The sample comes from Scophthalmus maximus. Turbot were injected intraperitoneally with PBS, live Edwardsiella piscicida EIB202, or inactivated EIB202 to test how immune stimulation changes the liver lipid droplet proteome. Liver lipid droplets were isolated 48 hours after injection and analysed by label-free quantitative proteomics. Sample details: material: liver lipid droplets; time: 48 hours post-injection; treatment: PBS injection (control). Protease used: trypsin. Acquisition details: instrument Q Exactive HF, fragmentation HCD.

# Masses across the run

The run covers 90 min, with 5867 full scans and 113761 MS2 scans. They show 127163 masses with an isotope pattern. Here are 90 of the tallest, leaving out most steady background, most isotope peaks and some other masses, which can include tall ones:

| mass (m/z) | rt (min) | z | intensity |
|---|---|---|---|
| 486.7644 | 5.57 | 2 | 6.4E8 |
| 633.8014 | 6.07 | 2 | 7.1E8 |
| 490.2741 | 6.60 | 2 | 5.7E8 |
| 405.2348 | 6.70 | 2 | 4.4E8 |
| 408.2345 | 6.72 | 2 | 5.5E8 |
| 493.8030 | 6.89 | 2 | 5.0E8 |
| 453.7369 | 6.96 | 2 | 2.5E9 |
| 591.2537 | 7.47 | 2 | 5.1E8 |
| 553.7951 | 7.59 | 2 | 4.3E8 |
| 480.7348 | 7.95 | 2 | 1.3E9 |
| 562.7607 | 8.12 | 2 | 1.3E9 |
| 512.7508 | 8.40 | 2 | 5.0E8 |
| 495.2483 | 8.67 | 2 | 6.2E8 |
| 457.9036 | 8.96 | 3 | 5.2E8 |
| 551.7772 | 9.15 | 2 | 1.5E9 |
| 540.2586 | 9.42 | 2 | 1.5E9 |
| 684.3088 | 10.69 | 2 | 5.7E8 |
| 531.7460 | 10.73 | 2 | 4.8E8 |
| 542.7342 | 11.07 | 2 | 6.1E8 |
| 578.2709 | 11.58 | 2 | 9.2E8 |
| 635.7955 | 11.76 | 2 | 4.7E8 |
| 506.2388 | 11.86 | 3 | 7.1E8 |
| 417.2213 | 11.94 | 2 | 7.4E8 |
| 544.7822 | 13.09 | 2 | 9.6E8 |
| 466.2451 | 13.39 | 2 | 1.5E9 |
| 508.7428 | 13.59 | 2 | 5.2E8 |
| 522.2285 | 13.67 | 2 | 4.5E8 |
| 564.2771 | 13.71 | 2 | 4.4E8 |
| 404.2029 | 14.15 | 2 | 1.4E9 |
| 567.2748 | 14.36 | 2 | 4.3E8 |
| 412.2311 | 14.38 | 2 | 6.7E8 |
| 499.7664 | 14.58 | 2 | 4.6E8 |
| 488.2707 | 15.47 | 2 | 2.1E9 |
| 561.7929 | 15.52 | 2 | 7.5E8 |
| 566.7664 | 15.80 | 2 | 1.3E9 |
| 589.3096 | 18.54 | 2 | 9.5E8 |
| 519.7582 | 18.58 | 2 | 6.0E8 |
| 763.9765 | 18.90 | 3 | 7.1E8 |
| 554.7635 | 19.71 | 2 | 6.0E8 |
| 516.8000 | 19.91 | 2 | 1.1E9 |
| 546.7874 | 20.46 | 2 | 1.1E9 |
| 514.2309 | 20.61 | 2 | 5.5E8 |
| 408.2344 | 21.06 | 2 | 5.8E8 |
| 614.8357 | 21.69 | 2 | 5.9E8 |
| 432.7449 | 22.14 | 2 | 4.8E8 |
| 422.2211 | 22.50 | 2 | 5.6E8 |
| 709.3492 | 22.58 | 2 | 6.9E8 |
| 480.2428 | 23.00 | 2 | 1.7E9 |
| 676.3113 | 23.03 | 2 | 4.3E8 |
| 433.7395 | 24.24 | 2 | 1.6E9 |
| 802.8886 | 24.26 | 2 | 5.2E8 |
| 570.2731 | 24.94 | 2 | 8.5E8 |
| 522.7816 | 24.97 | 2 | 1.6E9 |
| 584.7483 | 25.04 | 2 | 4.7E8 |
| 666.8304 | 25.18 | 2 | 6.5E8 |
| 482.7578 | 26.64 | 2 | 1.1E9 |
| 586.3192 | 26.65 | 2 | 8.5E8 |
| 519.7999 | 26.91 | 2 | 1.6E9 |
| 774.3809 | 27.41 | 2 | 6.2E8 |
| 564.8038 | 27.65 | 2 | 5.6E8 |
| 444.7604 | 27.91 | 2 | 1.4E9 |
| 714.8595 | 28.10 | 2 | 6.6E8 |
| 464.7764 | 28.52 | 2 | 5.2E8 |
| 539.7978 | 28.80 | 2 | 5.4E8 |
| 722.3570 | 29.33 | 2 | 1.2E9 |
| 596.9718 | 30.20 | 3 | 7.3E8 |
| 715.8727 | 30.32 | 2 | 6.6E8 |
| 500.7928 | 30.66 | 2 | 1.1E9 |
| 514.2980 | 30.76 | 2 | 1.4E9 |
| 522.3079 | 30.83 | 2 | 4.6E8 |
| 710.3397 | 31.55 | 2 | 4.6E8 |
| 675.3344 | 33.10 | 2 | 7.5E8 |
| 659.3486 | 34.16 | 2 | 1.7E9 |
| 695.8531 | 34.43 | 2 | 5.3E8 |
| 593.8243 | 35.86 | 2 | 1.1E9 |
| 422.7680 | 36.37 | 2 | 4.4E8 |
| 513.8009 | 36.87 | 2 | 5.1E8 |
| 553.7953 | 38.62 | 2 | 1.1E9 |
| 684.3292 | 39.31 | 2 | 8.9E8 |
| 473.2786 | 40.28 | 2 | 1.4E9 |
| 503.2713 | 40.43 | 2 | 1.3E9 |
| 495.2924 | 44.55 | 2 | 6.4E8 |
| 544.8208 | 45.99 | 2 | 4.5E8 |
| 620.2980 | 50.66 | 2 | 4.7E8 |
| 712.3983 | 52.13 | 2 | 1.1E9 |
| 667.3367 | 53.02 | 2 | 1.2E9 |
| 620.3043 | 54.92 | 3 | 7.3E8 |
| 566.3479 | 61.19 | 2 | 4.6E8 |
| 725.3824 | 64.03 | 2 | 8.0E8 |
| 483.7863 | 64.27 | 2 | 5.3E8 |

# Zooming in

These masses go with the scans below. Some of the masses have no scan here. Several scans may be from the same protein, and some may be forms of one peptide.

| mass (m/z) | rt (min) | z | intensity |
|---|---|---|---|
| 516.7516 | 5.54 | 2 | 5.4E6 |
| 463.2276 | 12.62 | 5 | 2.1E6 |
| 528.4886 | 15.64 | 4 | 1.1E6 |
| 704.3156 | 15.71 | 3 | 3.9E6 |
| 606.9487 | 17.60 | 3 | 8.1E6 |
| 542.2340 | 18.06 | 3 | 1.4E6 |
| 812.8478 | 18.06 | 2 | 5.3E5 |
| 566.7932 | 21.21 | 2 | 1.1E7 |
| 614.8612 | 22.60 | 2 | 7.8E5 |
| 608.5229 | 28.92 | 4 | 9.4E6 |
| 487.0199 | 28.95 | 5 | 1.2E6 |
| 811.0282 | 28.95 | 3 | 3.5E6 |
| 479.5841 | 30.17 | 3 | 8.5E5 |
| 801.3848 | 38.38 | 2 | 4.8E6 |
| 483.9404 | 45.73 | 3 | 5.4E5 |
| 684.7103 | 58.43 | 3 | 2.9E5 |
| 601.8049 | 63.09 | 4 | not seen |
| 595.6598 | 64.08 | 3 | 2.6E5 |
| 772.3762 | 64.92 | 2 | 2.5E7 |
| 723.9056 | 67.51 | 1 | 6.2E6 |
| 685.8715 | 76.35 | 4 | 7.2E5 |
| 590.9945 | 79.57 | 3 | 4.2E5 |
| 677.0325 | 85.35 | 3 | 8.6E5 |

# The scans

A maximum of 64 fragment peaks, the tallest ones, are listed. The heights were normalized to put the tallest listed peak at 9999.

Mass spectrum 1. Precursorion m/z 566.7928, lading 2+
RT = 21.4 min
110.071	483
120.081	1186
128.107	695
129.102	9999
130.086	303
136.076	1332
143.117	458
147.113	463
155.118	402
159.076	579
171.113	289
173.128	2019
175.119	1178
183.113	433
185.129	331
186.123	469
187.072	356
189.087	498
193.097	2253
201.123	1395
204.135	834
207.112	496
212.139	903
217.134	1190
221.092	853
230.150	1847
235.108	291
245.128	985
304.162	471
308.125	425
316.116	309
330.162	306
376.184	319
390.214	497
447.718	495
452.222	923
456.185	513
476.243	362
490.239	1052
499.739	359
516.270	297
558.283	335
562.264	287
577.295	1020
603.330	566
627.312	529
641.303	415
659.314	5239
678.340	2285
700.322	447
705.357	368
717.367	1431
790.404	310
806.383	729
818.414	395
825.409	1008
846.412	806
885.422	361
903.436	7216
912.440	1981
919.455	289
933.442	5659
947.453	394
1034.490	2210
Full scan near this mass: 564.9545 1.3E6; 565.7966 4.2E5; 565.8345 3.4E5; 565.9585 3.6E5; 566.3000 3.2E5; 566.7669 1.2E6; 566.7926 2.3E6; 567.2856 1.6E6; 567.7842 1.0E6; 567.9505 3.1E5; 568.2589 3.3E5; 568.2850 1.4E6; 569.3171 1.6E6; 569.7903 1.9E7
Best hit: TKPFPWGDGK, confident, 99%
Source protein: Cytochrome c oxidase subunit (SMAX5B_018769, A0A2U9BQW3)
Fragment annotation: 120.081 is immonium F, 129.102 is y1-H2O, 130.086 is y1-NH3, 147.113 is y1, 186.123 is y2-H2O, 204.135 is y2, 212.139 is b2-H2O, 230.150 is b2, 330.162 is y6++, 376.184 is y4, 452.222 is y8++, 456.185 is int(PWGD), 516.270 is y9++, 558.283 is precursor-NH3++, 562.264 is y5, 641.303 is y6-H2O, 659.314 is y6, 806.383 is y7, 885.422 is y8-H2O, 903.436 is y8

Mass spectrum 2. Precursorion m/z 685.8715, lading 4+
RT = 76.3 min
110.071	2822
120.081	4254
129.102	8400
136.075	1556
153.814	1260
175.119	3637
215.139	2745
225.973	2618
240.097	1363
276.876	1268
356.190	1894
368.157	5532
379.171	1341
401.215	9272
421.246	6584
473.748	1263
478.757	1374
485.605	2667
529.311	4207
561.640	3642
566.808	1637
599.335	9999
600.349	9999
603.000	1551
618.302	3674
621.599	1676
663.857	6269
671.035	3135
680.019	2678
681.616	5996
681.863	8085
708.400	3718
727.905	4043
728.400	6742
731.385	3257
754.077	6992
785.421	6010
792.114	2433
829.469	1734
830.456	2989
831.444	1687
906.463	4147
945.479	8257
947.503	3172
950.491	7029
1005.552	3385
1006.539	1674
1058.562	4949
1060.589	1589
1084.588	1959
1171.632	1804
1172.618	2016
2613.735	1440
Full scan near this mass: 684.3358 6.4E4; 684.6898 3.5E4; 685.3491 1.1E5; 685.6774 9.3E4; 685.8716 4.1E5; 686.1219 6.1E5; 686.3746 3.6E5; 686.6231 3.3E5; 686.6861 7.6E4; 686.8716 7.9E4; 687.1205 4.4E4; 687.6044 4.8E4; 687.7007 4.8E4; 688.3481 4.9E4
Best hit: (pyro)-QQQLHIVDLLDKEIQDLQAKPER, confident, 99%
Source protein: Afadin (afdna, A0A8D3DPR9)
Fragment annotation: 110.071 is immonium H, 175.119 is y1, 240.097 is b2, 356.190 is y6-NH3++, 368.157 is b3, 401.215 is y3, 421.246 is y7++, 478.757 is y8++, 485.605 is y12+++, 529.311 is y4, 561.640 is y14+++, 599.335 is y10++, 600.349 is y5, 618.302 is b5, 663.857 is y11++, 681.616 is precursor-NH3++++, 681.863 is precursor-NH3++++ 13C, 708.400 is y18+++, 727.905 is y12++, 728.400 is y6, 731.385 is b6, 754.077 is y19+++, 785.421 is y13++, 830.456 is b7, 945.479 is b8, 947.503 is y16-NH3++, 950.491 is b16++, 1005.552 is y17++, 1058.562 is b9, 1084.588 is y9, 1171.632 is b10

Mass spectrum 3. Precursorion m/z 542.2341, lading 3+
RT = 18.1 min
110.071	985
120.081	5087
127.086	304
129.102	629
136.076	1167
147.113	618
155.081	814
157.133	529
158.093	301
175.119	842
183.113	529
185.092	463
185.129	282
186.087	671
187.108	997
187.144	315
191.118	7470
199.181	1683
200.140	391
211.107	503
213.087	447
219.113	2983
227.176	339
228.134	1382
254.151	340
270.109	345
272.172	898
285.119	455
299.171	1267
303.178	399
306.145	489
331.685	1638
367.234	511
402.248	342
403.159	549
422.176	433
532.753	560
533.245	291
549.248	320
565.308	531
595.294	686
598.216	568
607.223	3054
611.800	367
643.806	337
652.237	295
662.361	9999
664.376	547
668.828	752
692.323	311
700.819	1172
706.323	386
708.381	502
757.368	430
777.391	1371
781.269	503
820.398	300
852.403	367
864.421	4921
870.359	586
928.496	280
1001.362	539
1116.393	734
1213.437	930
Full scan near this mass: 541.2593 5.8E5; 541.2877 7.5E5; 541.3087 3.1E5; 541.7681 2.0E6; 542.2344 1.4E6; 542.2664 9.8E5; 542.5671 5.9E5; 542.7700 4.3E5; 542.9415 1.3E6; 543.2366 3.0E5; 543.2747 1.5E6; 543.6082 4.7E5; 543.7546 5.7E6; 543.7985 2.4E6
Best hit: LNALPDGYEDDHHE, confident, 99%
Source protein: Cytochrome c oxidase subunit (SMAX5B_018769, A0A2U9BQW3)
Fragment annotation: 110.071 is immonium H, 136.076 is immonium Y, 200.140 is a2, 211.107 is b2-NH3, 228.134 is b2, 285.119 is y2, 299.171 is b3, 422.176 is y3, 598.216 is y10-H2O++, 607.223 is y10++, 652.237 is y5, 781.269 is y6, 1001.362 is y8, 1116.393 is y9, 1213.437 is y10

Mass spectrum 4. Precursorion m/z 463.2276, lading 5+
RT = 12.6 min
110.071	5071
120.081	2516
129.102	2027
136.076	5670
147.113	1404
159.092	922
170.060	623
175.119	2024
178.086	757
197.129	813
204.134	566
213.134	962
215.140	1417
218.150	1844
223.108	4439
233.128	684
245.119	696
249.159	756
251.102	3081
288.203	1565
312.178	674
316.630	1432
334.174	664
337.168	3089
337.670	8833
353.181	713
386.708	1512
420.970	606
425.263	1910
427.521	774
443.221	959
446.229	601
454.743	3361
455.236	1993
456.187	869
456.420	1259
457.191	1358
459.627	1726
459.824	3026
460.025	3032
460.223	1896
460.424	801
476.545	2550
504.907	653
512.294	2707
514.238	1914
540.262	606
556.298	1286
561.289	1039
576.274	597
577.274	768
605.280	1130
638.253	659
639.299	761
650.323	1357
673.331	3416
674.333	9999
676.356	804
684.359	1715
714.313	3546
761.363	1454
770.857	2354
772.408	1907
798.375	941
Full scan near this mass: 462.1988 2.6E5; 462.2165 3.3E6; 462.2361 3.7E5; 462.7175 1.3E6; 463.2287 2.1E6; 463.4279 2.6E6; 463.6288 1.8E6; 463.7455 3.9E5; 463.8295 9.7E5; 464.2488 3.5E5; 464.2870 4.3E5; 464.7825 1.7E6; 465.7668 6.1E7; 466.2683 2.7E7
Best hit: HQNHDHERPEFIPYSHLR, fairly confident, 90%
Source protein: Cytochrome c oxidase subunit (SMAX5B_018769, A0A2U9BQW3)
Fragment annotation: 110.071 is immonium H, 120.081 is immonium F, 136.076 is immonium Y, 175.119 is y1, 213.134 is y3++, 288.203 is y2, 316.630 is b5++, 386.708 is y6++, 425.263 is y3, 427.521 is b10+++, 459.627 is precursor-H2O^5, 459.824 is precursor-NH3^5, 460.025 is precursor-NH3^5 13C, 460.223 is precursor-NH3^5 13C2, 460.424 is precursor-NH3^5 13C3, 476.545 is b11+++, 512.294 is y4, 514.238 is b12+++, 714.313 is b11++, 770.857 is b12++, 772.408 is y6

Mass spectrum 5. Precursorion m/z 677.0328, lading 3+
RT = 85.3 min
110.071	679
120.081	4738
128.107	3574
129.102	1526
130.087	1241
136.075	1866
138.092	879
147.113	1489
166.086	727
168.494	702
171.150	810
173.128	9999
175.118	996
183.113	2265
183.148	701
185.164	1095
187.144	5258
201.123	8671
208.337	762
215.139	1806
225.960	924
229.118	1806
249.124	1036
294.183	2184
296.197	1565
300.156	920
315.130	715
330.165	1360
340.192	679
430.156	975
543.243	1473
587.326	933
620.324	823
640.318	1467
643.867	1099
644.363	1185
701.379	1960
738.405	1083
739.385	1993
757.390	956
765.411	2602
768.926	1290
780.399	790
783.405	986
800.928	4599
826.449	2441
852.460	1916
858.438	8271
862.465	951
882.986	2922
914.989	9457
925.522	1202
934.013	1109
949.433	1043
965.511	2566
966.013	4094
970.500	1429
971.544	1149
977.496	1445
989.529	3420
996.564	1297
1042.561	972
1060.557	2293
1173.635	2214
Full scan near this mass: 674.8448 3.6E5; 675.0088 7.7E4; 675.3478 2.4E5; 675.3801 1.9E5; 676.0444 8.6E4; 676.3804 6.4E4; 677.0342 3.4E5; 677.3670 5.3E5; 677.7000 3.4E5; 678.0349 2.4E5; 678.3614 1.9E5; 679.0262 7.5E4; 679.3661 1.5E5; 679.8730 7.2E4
Best hit: VTLDAQDILAHLVQM(ox)AFK, confident, 99%
Source protein: Afadin (afdna, A0A8D3DPR9)
Fragment annotation: 110.071 is immonium H, 120.081 is immonium F, 129.102 is y1-H2O, 130.087 is y1-NH3, 147.113 is y1, 173.128 is a2, 183.113 is y3++, 187.144 is int(TL-CO), 201.123 is b2, 215.139 is int(TL), 229.118 is int(LD), 294.183 is y2, 296.197 is b3-H2O, 300.156 is int(LDA), 315.130 is int(DAQ), 330.165 is int(TLD), 430.156 is int(DAQD), 587.326 is y10++, 640.318 is y5, 643.867 is y11++, 644.363 is y11++ 13C, 701.379 is y12++, 739.385 is y6, 765.411 is y13++, 768.926 is y14-CH4SO++, 800.928 is y14++, 826.449 is y15-CH4SO++, 852.460 is y7, 858.438 is y15++, 882.986 is y16-CH4SO++, 914.989 is y16++, 925.522 is y8-CH4SO, 965.511 is y17++, 966.013 is y17++ 13C, 989.529 is y8, 996.564 is y9-CH4SO, 1060.557 is y9, 1173.635 is y10

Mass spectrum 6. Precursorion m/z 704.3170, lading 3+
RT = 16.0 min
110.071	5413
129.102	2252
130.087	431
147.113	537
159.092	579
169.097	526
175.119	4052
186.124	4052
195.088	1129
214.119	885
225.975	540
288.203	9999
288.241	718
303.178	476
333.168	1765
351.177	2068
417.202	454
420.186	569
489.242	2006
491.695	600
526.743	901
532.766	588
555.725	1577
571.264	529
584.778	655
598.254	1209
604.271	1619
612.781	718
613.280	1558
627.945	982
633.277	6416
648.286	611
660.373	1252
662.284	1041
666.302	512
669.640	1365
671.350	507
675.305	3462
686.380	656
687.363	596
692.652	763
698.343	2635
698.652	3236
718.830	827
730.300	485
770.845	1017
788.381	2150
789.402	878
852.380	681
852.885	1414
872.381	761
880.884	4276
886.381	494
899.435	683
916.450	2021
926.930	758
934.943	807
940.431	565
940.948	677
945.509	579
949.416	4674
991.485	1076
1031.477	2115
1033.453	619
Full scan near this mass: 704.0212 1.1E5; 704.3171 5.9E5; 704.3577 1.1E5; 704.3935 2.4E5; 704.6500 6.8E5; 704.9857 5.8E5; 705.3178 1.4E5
Best hit: NVHGYWEGHDQLADQADR, confident, 99%
Source protein: Putative CD276 antigen (SMAX5B_013198, A0A2U9BD20)
Fragment annotation: 110.071 is immonium H, 159.092 is immonium W, 175.119 is y1, 186.124 is a2, 195.088 is int(HG), 214.119 is b2, 333.168 is b3-H2O, 351.177 is b3, 489.242 is y4, 571.264 is b5, 584.778 is y10++, 598.254 is b10++, 604.271 is y5, 613.280 is y11++, 633.277 is y16+++, 662.284 is b11++, 666.302 is y17+++, 675.305 is y6, 698.652 is precursor-NH3+++, 718.830 is b12++, 770.845 is y13++, 788.381 is y7, 852.380 is y14++, 872.381 is y15-NH3++, 880.884 is y15++, 886.381 is b7, 899.435 is y8-NH3, 916.450 is y8, 949.416 is y16++, 1031.477 is y9

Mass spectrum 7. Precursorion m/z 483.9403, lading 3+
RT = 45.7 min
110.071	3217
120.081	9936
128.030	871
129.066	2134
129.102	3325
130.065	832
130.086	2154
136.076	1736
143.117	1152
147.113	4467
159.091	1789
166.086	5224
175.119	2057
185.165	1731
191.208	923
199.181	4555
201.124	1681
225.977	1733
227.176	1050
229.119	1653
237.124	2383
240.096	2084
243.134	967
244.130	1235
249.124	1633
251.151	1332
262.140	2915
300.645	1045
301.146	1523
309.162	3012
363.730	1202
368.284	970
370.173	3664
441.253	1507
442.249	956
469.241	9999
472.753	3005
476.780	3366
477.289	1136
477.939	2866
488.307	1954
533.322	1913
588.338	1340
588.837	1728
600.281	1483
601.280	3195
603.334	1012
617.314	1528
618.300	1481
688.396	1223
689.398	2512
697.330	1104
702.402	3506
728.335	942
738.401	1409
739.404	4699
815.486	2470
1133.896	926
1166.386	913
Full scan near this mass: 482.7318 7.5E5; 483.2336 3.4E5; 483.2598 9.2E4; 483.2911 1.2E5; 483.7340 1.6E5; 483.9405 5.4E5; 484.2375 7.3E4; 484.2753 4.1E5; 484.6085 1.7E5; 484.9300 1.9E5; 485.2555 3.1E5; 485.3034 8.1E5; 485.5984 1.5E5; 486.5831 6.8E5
Best hit: QQQLHIVDLLDK, confident, 99%
Source protein: Afadin (afdna, A0A8D3DPR9)
Fragment annotation: 110.071 is immonium H, 129.102 is y1-H2O, 130.086 is y1-NH3, 147.113 is y1, 240.096 is b2-NH3, 244.130 is y2-H2O, 262.140 is y2, 309.162 is b5-H2O++, 441.253 is y11+++, 472.753 is b8-H2O++, 476.780 is y8++, 477.939 is precursor-H2O+++, 488.307 is y4, 533.322 is y9++, 588.338 is y10-H2O++, 588.837 is y10-NH3++, 603.334 is y5, 617.314 is b5-H2O, 618.300 is b5-NH3, 702.402 is y6, 815.486 is y7

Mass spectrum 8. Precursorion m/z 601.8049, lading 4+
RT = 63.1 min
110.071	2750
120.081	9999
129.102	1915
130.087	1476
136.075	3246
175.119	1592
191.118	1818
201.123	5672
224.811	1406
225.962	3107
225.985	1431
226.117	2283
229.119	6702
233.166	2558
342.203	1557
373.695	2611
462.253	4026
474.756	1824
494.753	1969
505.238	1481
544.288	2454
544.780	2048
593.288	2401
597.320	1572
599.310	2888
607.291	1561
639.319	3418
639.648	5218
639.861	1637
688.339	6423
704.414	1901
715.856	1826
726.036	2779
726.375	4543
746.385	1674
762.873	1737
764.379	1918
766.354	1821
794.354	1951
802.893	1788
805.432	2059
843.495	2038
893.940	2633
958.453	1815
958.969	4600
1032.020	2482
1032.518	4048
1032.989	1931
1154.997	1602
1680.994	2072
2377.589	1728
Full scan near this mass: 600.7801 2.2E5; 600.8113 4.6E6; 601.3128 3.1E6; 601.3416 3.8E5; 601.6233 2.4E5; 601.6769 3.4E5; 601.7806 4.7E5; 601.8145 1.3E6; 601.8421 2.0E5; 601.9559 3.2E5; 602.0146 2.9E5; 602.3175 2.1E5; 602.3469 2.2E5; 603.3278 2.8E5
Best hit: LDLFEISRPTEDLEFHGVMR, confident, 99%
Source protein: Afadin (afdna, A0A8D3DPR9)
Fragment annotation: 110.071 is immonium H, 120.081 is immonium F, 175.119 is y1, 201.123 is a2, 229.119 is b2, 342.203 is b3, 373.695 is y6++, 462.253 is y4, 494.753 is y8++, 544.780 is y18++++, 599.310 is y5, 639.319 is y16+++, 639.648 is y16+++ 13C, 688.339 is y17+++, 726.036 is y18+++, 726.375 is y18+++ 13C, 746.385 is y6, 764.379 is y19+++, 893.940 is y15++, 1032.020 is y17++, 1032.518 is y17++ 13C

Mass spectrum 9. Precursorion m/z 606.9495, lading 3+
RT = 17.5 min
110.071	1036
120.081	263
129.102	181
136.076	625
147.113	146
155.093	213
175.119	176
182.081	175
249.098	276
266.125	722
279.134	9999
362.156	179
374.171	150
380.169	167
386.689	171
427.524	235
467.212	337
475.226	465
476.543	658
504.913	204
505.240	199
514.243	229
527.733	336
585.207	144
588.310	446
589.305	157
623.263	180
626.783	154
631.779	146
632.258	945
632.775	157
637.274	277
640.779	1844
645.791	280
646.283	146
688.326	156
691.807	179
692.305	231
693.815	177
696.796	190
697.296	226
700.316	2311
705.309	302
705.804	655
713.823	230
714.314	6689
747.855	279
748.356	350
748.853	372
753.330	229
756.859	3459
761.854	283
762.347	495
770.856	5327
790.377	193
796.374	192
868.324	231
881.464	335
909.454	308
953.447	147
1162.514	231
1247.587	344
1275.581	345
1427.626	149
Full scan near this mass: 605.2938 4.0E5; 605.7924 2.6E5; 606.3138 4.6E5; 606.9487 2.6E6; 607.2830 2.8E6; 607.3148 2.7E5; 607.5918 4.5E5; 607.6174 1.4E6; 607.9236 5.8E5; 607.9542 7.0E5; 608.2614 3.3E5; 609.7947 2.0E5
Against scan 4, this peptide measures about 493.27 Da lighter. Recurring here: that scan's b11++ and b12++. Shifted by that mass: scan 4's y6 to 279.134 (y2 here).
Best hit: HQNHDHERPEFIPY, confident, 99%
Source protein: Cytochrome c oxidase subunit (SMAX5B_018769, A0A2U9BQW3)
Fragment annotation: 110.071 is immonium H, 120.081 is immonium F, 136.076 is immonium Y, 182.081 is y1, 249.098 is b2-NH3, 266.125 is b2, 279.134 is y2, 362.156 is b3-H2O, 374.171 is int(PEF), 380.169 is b3, 527.733 is b8++, 631.779 is b10-H2O++, 632.258 is b5, 640.779 is b10++, 705.309 is b11-H2O++, 705.804 is b11-NH3++, 714.314 is b11++, 761.854 is b12-H2O++, 762.347 is b12-NH3++, 770.856 is b12++, 1427.626 is b11

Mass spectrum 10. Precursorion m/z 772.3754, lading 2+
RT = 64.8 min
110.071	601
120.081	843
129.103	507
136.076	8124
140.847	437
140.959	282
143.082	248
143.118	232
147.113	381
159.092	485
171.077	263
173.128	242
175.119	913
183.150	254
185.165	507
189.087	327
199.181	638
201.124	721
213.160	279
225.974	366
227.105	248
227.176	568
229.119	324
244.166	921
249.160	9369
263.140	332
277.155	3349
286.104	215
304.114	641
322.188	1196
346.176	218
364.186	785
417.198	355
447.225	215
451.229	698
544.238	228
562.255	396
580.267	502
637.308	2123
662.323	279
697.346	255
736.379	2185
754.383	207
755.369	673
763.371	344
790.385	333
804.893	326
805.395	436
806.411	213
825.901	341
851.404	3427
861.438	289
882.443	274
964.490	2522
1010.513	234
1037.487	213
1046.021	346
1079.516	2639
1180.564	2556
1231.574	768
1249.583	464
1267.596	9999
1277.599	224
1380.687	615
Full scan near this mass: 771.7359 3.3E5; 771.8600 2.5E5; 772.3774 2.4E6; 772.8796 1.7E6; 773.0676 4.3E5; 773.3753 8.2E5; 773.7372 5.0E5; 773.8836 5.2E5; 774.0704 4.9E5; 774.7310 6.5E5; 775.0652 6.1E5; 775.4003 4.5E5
Best hit: none found

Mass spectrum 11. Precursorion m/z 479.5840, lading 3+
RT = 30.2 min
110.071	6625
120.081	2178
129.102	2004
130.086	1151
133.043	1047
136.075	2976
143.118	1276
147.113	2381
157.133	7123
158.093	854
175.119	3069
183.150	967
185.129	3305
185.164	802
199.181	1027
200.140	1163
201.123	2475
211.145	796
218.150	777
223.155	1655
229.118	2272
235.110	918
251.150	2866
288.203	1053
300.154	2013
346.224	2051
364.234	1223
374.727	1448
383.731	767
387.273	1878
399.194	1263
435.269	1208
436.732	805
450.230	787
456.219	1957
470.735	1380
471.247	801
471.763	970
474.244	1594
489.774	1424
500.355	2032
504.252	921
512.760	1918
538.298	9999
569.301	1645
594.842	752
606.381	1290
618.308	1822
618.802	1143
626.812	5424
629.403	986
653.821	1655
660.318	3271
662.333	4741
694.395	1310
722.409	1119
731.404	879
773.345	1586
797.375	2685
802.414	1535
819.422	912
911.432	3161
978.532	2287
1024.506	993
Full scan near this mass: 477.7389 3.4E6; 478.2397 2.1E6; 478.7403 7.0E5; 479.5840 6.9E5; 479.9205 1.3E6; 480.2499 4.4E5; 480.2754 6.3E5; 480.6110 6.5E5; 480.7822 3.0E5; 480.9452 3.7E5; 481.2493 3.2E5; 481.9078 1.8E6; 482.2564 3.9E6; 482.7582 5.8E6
Best hit: LADIINHWNANR, confident, 99%
Source protein: Afadin (afdna, A0A8D3DPR9)
Fragment annotation: 110.071 is immonium H, 157.133 is a2, 158.093 is y1-NH3, 175.119 is y1, 185.129 is b2, 201.123 is int(DI-CO), 229.118 is int(DI), 300.154 is b3, 399.194 is y6++, 456.219 is y7++, 474.244 is y4, 504.252 is y8-NH3++, 512.760 is y8++, 569.301 is y9++, 618.308 is y10-NH3++, 626.812 is y10++, 653.821 is y11-NH3++, 660.318 is y5, 662.333 is y11++, 797.375 is y6, 911.432 is y7, 1024.506 is y8

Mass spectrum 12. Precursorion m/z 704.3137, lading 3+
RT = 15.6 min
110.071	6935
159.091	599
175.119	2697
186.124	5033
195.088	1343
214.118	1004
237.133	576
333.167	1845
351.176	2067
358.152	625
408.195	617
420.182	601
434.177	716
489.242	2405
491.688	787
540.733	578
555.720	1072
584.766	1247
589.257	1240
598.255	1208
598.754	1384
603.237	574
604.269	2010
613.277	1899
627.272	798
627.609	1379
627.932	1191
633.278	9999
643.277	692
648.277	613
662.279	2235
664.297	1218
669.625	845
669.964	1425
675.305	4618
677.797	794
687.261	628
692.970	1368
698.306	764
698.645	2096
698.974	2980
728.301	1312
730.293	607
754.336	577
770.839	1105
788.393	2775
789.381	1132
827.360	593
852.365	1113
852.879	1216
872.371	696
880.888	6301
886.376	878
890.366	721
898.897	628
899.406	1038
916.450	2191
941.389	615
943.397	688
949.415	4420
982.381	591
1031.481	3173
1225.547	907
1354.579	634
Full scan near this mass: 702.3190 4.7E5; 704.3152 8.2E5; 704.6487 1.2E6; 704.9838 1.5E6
Same precursor as scan 6 and at about the same time. The peaks in common include that scan's y9, y10++, y11++, y13++, y14++, y15++, y16++ and y16+++.
Best hit: NVHGYWEGHDQLADQADR, confident, 99%
Source protein: Putative CD276 antigen (SMAX5B_013198, A0A2U9BD20)
Fragment annotation: 110.071 is immonium H, 159.091 is immonium W, 175.119 is y1, 186.124 is a2, 195.088 is int(HG), 214.118 is b2, 237.133 is int(VH), 333.167 is b3-H2O, 351.176 is b3, 358.152 is int(HGY), 408.195 is b4, 489.242 is y4, 540.733 is b9++, 584.766 is y10++, 598.255 is b10++, 598.754 is b10++ 13C, 604.269 is y5, 613.277 is y11++, 633.278 is y16+++, 662.279 is b11++, 675.305 is y6, 677.797 is y12++, 698.306 is precursor-H2O+++, 698.645 is precursor-NH3+++, 698.974 is precursor-NH3+++ 13C, 754.336 is b13++, 770.839 is y13++, 788.393 is y7, 852.365 is y14++, 872.371 is y15-NH3++, 880.888 is y15++, 886.376 is b7, 899.406 is y8-NH3, 916.450 is y8, 943.397 is b8, 949.415 is y16++, 1031.481 is y9, 1225.547 is y11, 1354.579 is y12

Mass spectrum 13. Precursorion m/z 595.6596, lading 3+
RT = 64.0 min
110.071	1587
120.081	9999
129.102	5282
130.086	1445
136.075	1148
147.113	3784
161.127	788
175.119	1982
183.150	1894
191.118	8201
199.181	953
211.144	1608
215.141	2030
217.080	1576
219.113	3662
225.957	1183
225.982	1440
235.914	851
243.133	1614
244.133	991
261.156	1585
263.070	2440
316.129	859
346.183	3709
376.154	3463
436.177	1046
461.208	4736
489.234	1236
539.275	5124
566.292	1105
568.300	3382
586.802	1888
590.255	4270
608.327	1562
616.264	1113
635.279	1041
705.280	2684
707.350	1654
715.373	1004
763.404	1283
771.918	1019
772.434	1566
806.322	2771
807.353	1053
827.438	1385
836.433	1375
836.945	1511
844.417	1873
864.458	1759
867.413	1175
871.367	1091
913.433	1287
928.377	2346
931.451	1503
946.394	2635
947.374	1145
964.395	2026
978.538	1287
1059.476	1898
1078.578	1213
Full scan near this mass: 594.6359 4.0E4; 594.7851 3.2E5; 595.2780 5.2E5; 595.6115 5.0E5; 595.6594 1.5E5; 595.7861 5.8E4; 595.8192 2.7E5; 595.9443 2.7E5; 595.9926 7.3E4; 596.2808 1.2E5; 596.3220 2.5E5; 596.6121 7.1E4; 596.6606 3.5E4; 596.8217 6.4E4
Best hit: IEDVLHTLTGAM(ox)SLLR, leaning, 75%; alternatively none of these, doubtful, 25%
Source protein: Afadin (afdna, A0A8D3DPR9), if the peptide is right
Fragment annotation: 110.071 is immonium H, 175.119 is y1, 215.141 is a2, 243.133 is b2, 608.327 is y11++, 763.404 is y7, 771.918 is y14++, 827.438 is y15-H2O++, 836.433 is y15++, 864.458 is y8, 1078.578 is y10

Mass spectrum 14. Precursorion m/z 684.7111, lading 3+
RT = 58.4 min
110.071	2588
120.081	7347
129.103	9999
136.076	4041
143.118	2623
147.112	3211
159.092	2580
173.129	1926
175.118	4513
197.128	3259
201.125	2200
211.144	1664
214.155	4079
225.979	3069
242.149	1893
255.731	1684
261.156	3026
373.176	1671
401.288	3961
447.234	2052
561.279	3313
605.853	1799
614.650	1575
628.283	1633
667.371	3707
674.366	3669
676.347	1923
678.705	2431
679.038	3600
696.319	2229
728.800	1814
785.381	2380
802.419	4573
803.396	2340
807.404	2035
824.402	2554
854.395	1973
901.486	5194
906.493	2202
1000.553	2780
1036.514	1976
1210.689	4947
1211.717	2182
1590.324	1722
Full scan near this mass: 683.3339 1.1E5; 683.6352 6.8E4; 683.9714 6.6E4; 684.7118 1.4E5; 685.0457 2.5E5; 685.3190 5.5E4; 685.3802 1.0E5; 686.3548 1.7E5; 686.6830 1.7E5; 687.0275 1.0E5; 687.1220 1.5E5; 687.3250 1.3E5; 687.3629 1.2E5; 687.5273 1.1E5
Best hit: QLDLDEKPLVVQLNWNK, confident, 99%
Source protein: Afadin (afdna, A0A8D3DPR9)
Fragment annotation: 129.103 is y1-H2O, 147.112 is y1, 159.092 is immonium W, 211.144 is int(PL), 214.155 is a2, 242.149 is b2, 261.156 is y2, 447.234 is y3, 561.279 is y4, 605.853 is y10++, 674.366 is y5, 678.705 is precursor-H2O+++, 679.038 is precursor-NH3+++, 696.319 is b6-H2O, 785.381 is y6-NH3, 802.419 is y6, 824.402 is b7-H2O, 901.486 is y7, 1000.553 is y8, 1210.689 is y10

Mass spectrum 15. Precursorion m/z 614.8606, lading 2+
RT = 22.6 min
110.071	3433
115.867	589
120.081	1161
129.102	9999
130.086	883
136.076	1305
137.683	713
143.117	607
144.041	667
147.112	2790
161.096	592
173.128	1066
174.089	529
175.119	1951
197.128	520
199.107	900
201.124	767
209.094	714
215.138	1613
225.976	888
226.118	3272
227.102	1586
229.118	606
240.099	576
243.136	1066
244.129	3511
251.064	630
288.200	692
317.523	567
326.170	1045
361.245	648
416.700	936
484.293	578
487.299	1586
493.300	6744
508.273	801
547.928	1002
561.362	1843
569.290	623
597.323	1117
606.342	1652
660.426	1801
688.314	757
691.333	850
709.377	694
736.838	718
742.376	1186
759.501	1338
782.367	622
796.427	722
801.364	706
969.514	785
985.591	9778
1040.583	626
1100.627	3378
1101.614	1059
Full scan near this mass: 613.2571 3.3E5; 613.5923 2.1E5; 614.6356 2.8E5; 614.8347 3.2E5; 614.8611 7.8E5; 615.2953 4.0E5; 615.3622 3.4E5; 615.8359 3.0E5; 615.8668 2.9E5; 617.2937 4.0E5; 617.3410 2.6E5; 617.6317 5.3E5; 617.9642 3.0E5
Best hit: KDPEVVTVTLK, confident, 99%
Source protein: Afadin (afdna, A0A8D3DPR9)
Fragment annotation: 129.102 is y1-H2O, 130.086 is y1-NH3, 147.112 is y1, 173.128 is int(VT-CO), 197.128 is int(TL-H2O), 201.124 is int(VT), 215.138 is int(TL), 226.118 is b2-H2O, 227.102 is b2-NH3, 229.118 is int(EV), 244.129 is b2, 326.170 is b6-NH3++, 361.245 is y3, 484.293 is y9-H2O++, 493.300 is y9++, 561.362 is y5, 569.290 is b5, 606.342 is precursor-NH3++, 660.426 is y6, 759.501 is y7, 969.514 is b9, 985.591 is y9, 1100.627 is y10

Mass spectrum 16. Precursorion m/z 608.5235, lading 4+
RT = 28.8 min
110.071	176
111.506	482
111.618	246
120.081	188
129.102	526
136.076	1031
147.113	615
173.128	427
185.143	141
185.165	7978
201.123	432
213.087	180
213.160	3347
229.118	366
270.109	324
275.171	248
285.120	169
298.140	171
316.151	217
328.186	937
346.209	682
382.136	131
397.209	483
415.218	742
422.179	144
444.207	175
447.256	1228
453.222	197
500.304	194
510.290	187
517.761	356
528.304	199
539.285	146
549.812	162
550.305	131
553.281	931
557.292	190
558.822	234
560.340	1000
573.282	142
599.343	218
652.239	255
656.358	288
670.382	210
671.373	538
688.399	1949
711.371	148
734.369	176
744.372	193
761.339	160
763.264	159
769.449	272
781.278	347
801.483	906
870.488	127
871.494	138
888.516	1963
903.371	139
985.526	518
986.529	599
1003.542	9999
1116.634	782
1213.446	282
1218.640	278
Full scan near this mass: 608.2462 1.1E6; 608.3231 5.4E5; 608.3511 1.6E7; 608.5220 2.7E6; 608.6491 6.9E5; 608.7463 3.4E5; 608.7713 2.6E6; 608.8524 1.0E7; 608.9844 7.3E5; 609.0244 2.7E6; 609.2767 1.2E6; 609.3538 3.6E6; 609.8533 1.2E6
Compared with scan 3, this peptide measures about 806.38 Da heavier. Shared peaks include that scan's y2, y3, y5, y6 and y10.
Best hit: SLFHNAHLNALPDGYEDDHHE, fairly confident, 90%
Source protein: Cytochrome c oxidase subunit (SMAX5B_018769, A0A2U9BQW3)
Fragment annotation: 110.071 is immonium H, 120.081 is immonium F, 136.076 is immonium Y, 173.128 is a2, 201.123 is b2, 285.120 is y2, 382.136 is y6-H2O++, 422.179 is y3, 517.761 is b9++, 553.281 is b10++, 652.239 is y5, 744.372 is b14++, 763.264 is y6-H2O, 781.278 is y6, 1213.446 is y10, 1218.640 is b11

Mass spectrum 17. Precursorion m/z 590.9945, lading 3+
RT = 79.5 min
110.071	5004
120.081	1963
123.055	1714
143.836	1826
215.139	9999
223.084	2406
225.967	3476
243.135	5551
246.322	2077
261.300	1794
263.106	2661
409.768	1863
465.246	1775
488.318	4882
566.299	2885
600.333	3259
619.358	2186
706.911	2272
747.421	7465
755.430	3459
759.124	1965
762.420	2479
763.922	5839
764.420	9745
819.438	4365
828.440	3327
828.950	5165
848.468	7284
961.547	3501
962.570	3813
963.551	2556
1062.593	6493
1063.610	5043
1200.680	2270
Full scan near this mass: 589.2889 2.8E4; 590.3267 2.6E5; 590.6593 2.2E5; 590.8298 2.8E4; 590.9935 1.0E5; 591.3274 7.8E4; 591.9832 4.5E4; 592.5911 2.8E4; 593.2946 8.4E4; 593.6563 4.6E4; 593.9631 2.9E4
Best hit: IEDVLHTLTGAMSLLR isolated at M+2, confident, 99%
Source protein: Afadin (afdna, A0A8D3DPR9)
Fragment annotation: 110.071 is immonium H, 215.139 is a2, 243.135 is b2, 465.246 is int(DVLH), 488.318 is y4, 600.333 is y11++, 619.358 is y5, 747.421 is y7, 763.922 is y14++, 764.420 is y14++ 13C, 819.438 is y15-H2O++, 828.440 is y15++, 848.468 is y8, 961.547 is y9, 1062.593 is y10

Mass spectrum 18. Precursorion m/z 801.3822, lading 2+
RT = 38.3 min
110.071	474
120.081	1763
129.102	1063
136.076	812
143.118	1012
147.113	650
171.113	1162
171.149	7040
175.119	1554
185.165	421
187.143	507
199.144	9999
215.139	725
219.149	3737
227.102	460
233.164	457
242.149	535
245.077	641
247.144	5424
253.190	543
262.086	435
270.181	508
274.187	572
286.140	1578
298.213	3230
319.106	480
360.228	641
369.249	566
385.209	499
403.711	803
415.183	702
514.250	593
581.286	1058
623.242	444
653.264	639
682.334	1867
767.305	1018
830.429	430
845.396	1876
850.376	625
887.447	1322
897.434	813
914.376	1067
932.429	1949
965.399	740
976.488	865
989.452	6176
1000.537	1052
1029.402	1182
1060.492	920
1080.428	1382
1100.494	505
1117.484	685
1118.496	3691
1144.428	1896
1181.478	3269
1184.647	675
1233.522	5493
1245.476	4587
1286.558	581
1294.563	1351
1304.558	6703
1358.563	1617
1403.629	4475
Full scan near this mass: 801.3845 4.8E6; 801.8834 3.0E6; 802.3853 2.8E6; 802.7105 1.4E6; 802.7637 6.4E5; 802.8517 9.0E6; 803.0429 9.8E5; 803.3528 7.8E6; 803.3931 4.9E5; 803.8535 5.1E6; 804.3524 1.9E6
Best hit: VVVADEGSYTC(cam)FVR, confident, 99%
Source protein: Putative CD276 antigen (SMAX5B_013198, A0A2U9BD20)
Fragment annotation: 120.081 is immonium F, 136.076 is immonium Y, 143.118 is int(VA-CO), 171.113 is int(VA), 171.149 is a2, 175.119 is y1, 199.144 is b2, 219.149 is int(FV-CO), 245.077 is int(DE), 247.144 is int(FV), 262.086 is int(TC(cam)), 270.181 is int(VVA), 274.187 is y2, 286.140 is int(VAD), 298.213 is b3, 369.249 is b4, 385.209 is int(VVAD), 415.183 is int(VADE), 581.286 is y4, 682.334 is y5, 845.396 is y6, 932.429 is y7, 989.452 is y8, 1118.496 is y9, 1233.522 is y10, 1286.558 is y11-H2O, 1304.558 is y11, 1403.629 is y12

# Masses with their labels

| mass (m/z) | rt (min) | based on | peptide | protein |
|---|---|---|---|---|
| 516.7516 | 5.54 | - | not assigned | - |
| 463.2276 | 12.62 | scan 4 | HQNHDHERPEFIPYSHLR | Cytochrome c oxidase subunit (A0A2U9BQW3) |
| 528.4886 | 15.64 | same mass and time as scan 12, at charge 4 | NVHGYWEGHDQLADQADR | Putative CD276 antigen (A0A2U9BD20) |
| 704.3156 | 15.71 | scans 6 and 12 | NVHGYWEGHDQLADQADR | Putative CD276 antigen (A0A2U9BD20) |
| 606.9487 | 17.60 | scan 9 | HQNHDHERPEFIPY | Cytochrome c oxidase subunit (A0A2U9BQW3) |
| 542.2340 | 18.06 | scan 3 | LNALPDGYEDDHHE | Cytochrome c oxidase subunit (A0A2U9BQW3) |
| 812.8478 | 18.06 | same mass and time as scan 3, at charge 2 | LNALPDGYEDDHHE | Cytochrome c oxidase subunit (A0A2U9BQW3) |
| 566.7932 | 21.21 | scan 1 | TKPFPWGDGK | Cytochrome c oxidase subunit (A0A2U9BQW3) |
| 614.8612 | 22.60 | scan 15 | KDPEVVTVTLK | afdna |
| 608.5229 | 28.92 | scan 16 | SLFHNAHLNALPDGYEDDHHE | Cytochrome c oxidase subunit (A0A2U9BQW3) |
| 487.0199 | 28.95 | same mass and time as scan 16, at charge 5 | SLFHNAHLNALPDGYEDDHHE | Cytochrome c oxidase subunit (A0A2U9BQW3) |
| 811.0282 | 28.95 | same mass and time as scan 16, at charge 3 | SLFHNAHLNALPDGYEDDHHE | Cytochrome c oxidase subunit (A0A2U9BQW3) |
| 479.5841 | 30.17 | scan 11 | LADIINHWNANR | afdna |
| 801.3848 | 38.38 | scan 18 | VVVADEGSYTC(cam)FVR | Putative CD276 antigen (A0A2U9BD20) |
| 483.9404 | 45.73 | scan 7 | QQQLHIVDLLDK | afdna |
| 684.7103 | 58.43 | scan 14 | QLDLDEKPLVVQLNWNK | afdna |
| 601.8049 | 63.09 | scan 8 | LDLFEISRPTEDLEFHGVMR | afdna |
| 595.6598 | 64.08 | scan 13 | IEDVLHTLTGAM(ox)SLLR (uncertain) | afdna, if the peptide is right |
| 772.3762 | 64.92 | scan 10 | not assigned | - |
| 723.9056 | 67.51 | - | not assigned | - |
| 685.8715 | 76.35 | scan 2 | (pyro)-QQQLHIVDLLDKEIQDLQAKPER | afdna |
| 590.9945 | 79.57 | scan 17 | IEDVLHTLTGAMSLLR isolated at M+2 | afdna |
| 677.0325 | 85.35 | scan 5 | VTLDAQDILAHLVQM(ox)AFK | afdna |

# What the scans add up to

- Scans 1, 3, 4, 9 and 16: 5 peptides of Cytochrome c oxidase subunit (SMAX5B_018769, A0A2U9BQW3). These scans cover residues 61-78, 81-90 and 92-112 of its 124 residues.
- Scans 2, 5, 7, 8, 11, 14, 15 and 17: 8 peptides of Afadin (afdna, A0A8D3DPR9). These scans cover residues 24-55, 115-131, 683-700, 731-746, 974-984 and 1567-1589 of its 1951 residues. Scan 13 may belong here too.
- Scans 6, 12 and 18: 2 peptides of Putative CD276 antigen (SMAX5B_013198, A0A2U9BD20). These scans cover residues 172-189 and 213-226 of its 435 residues.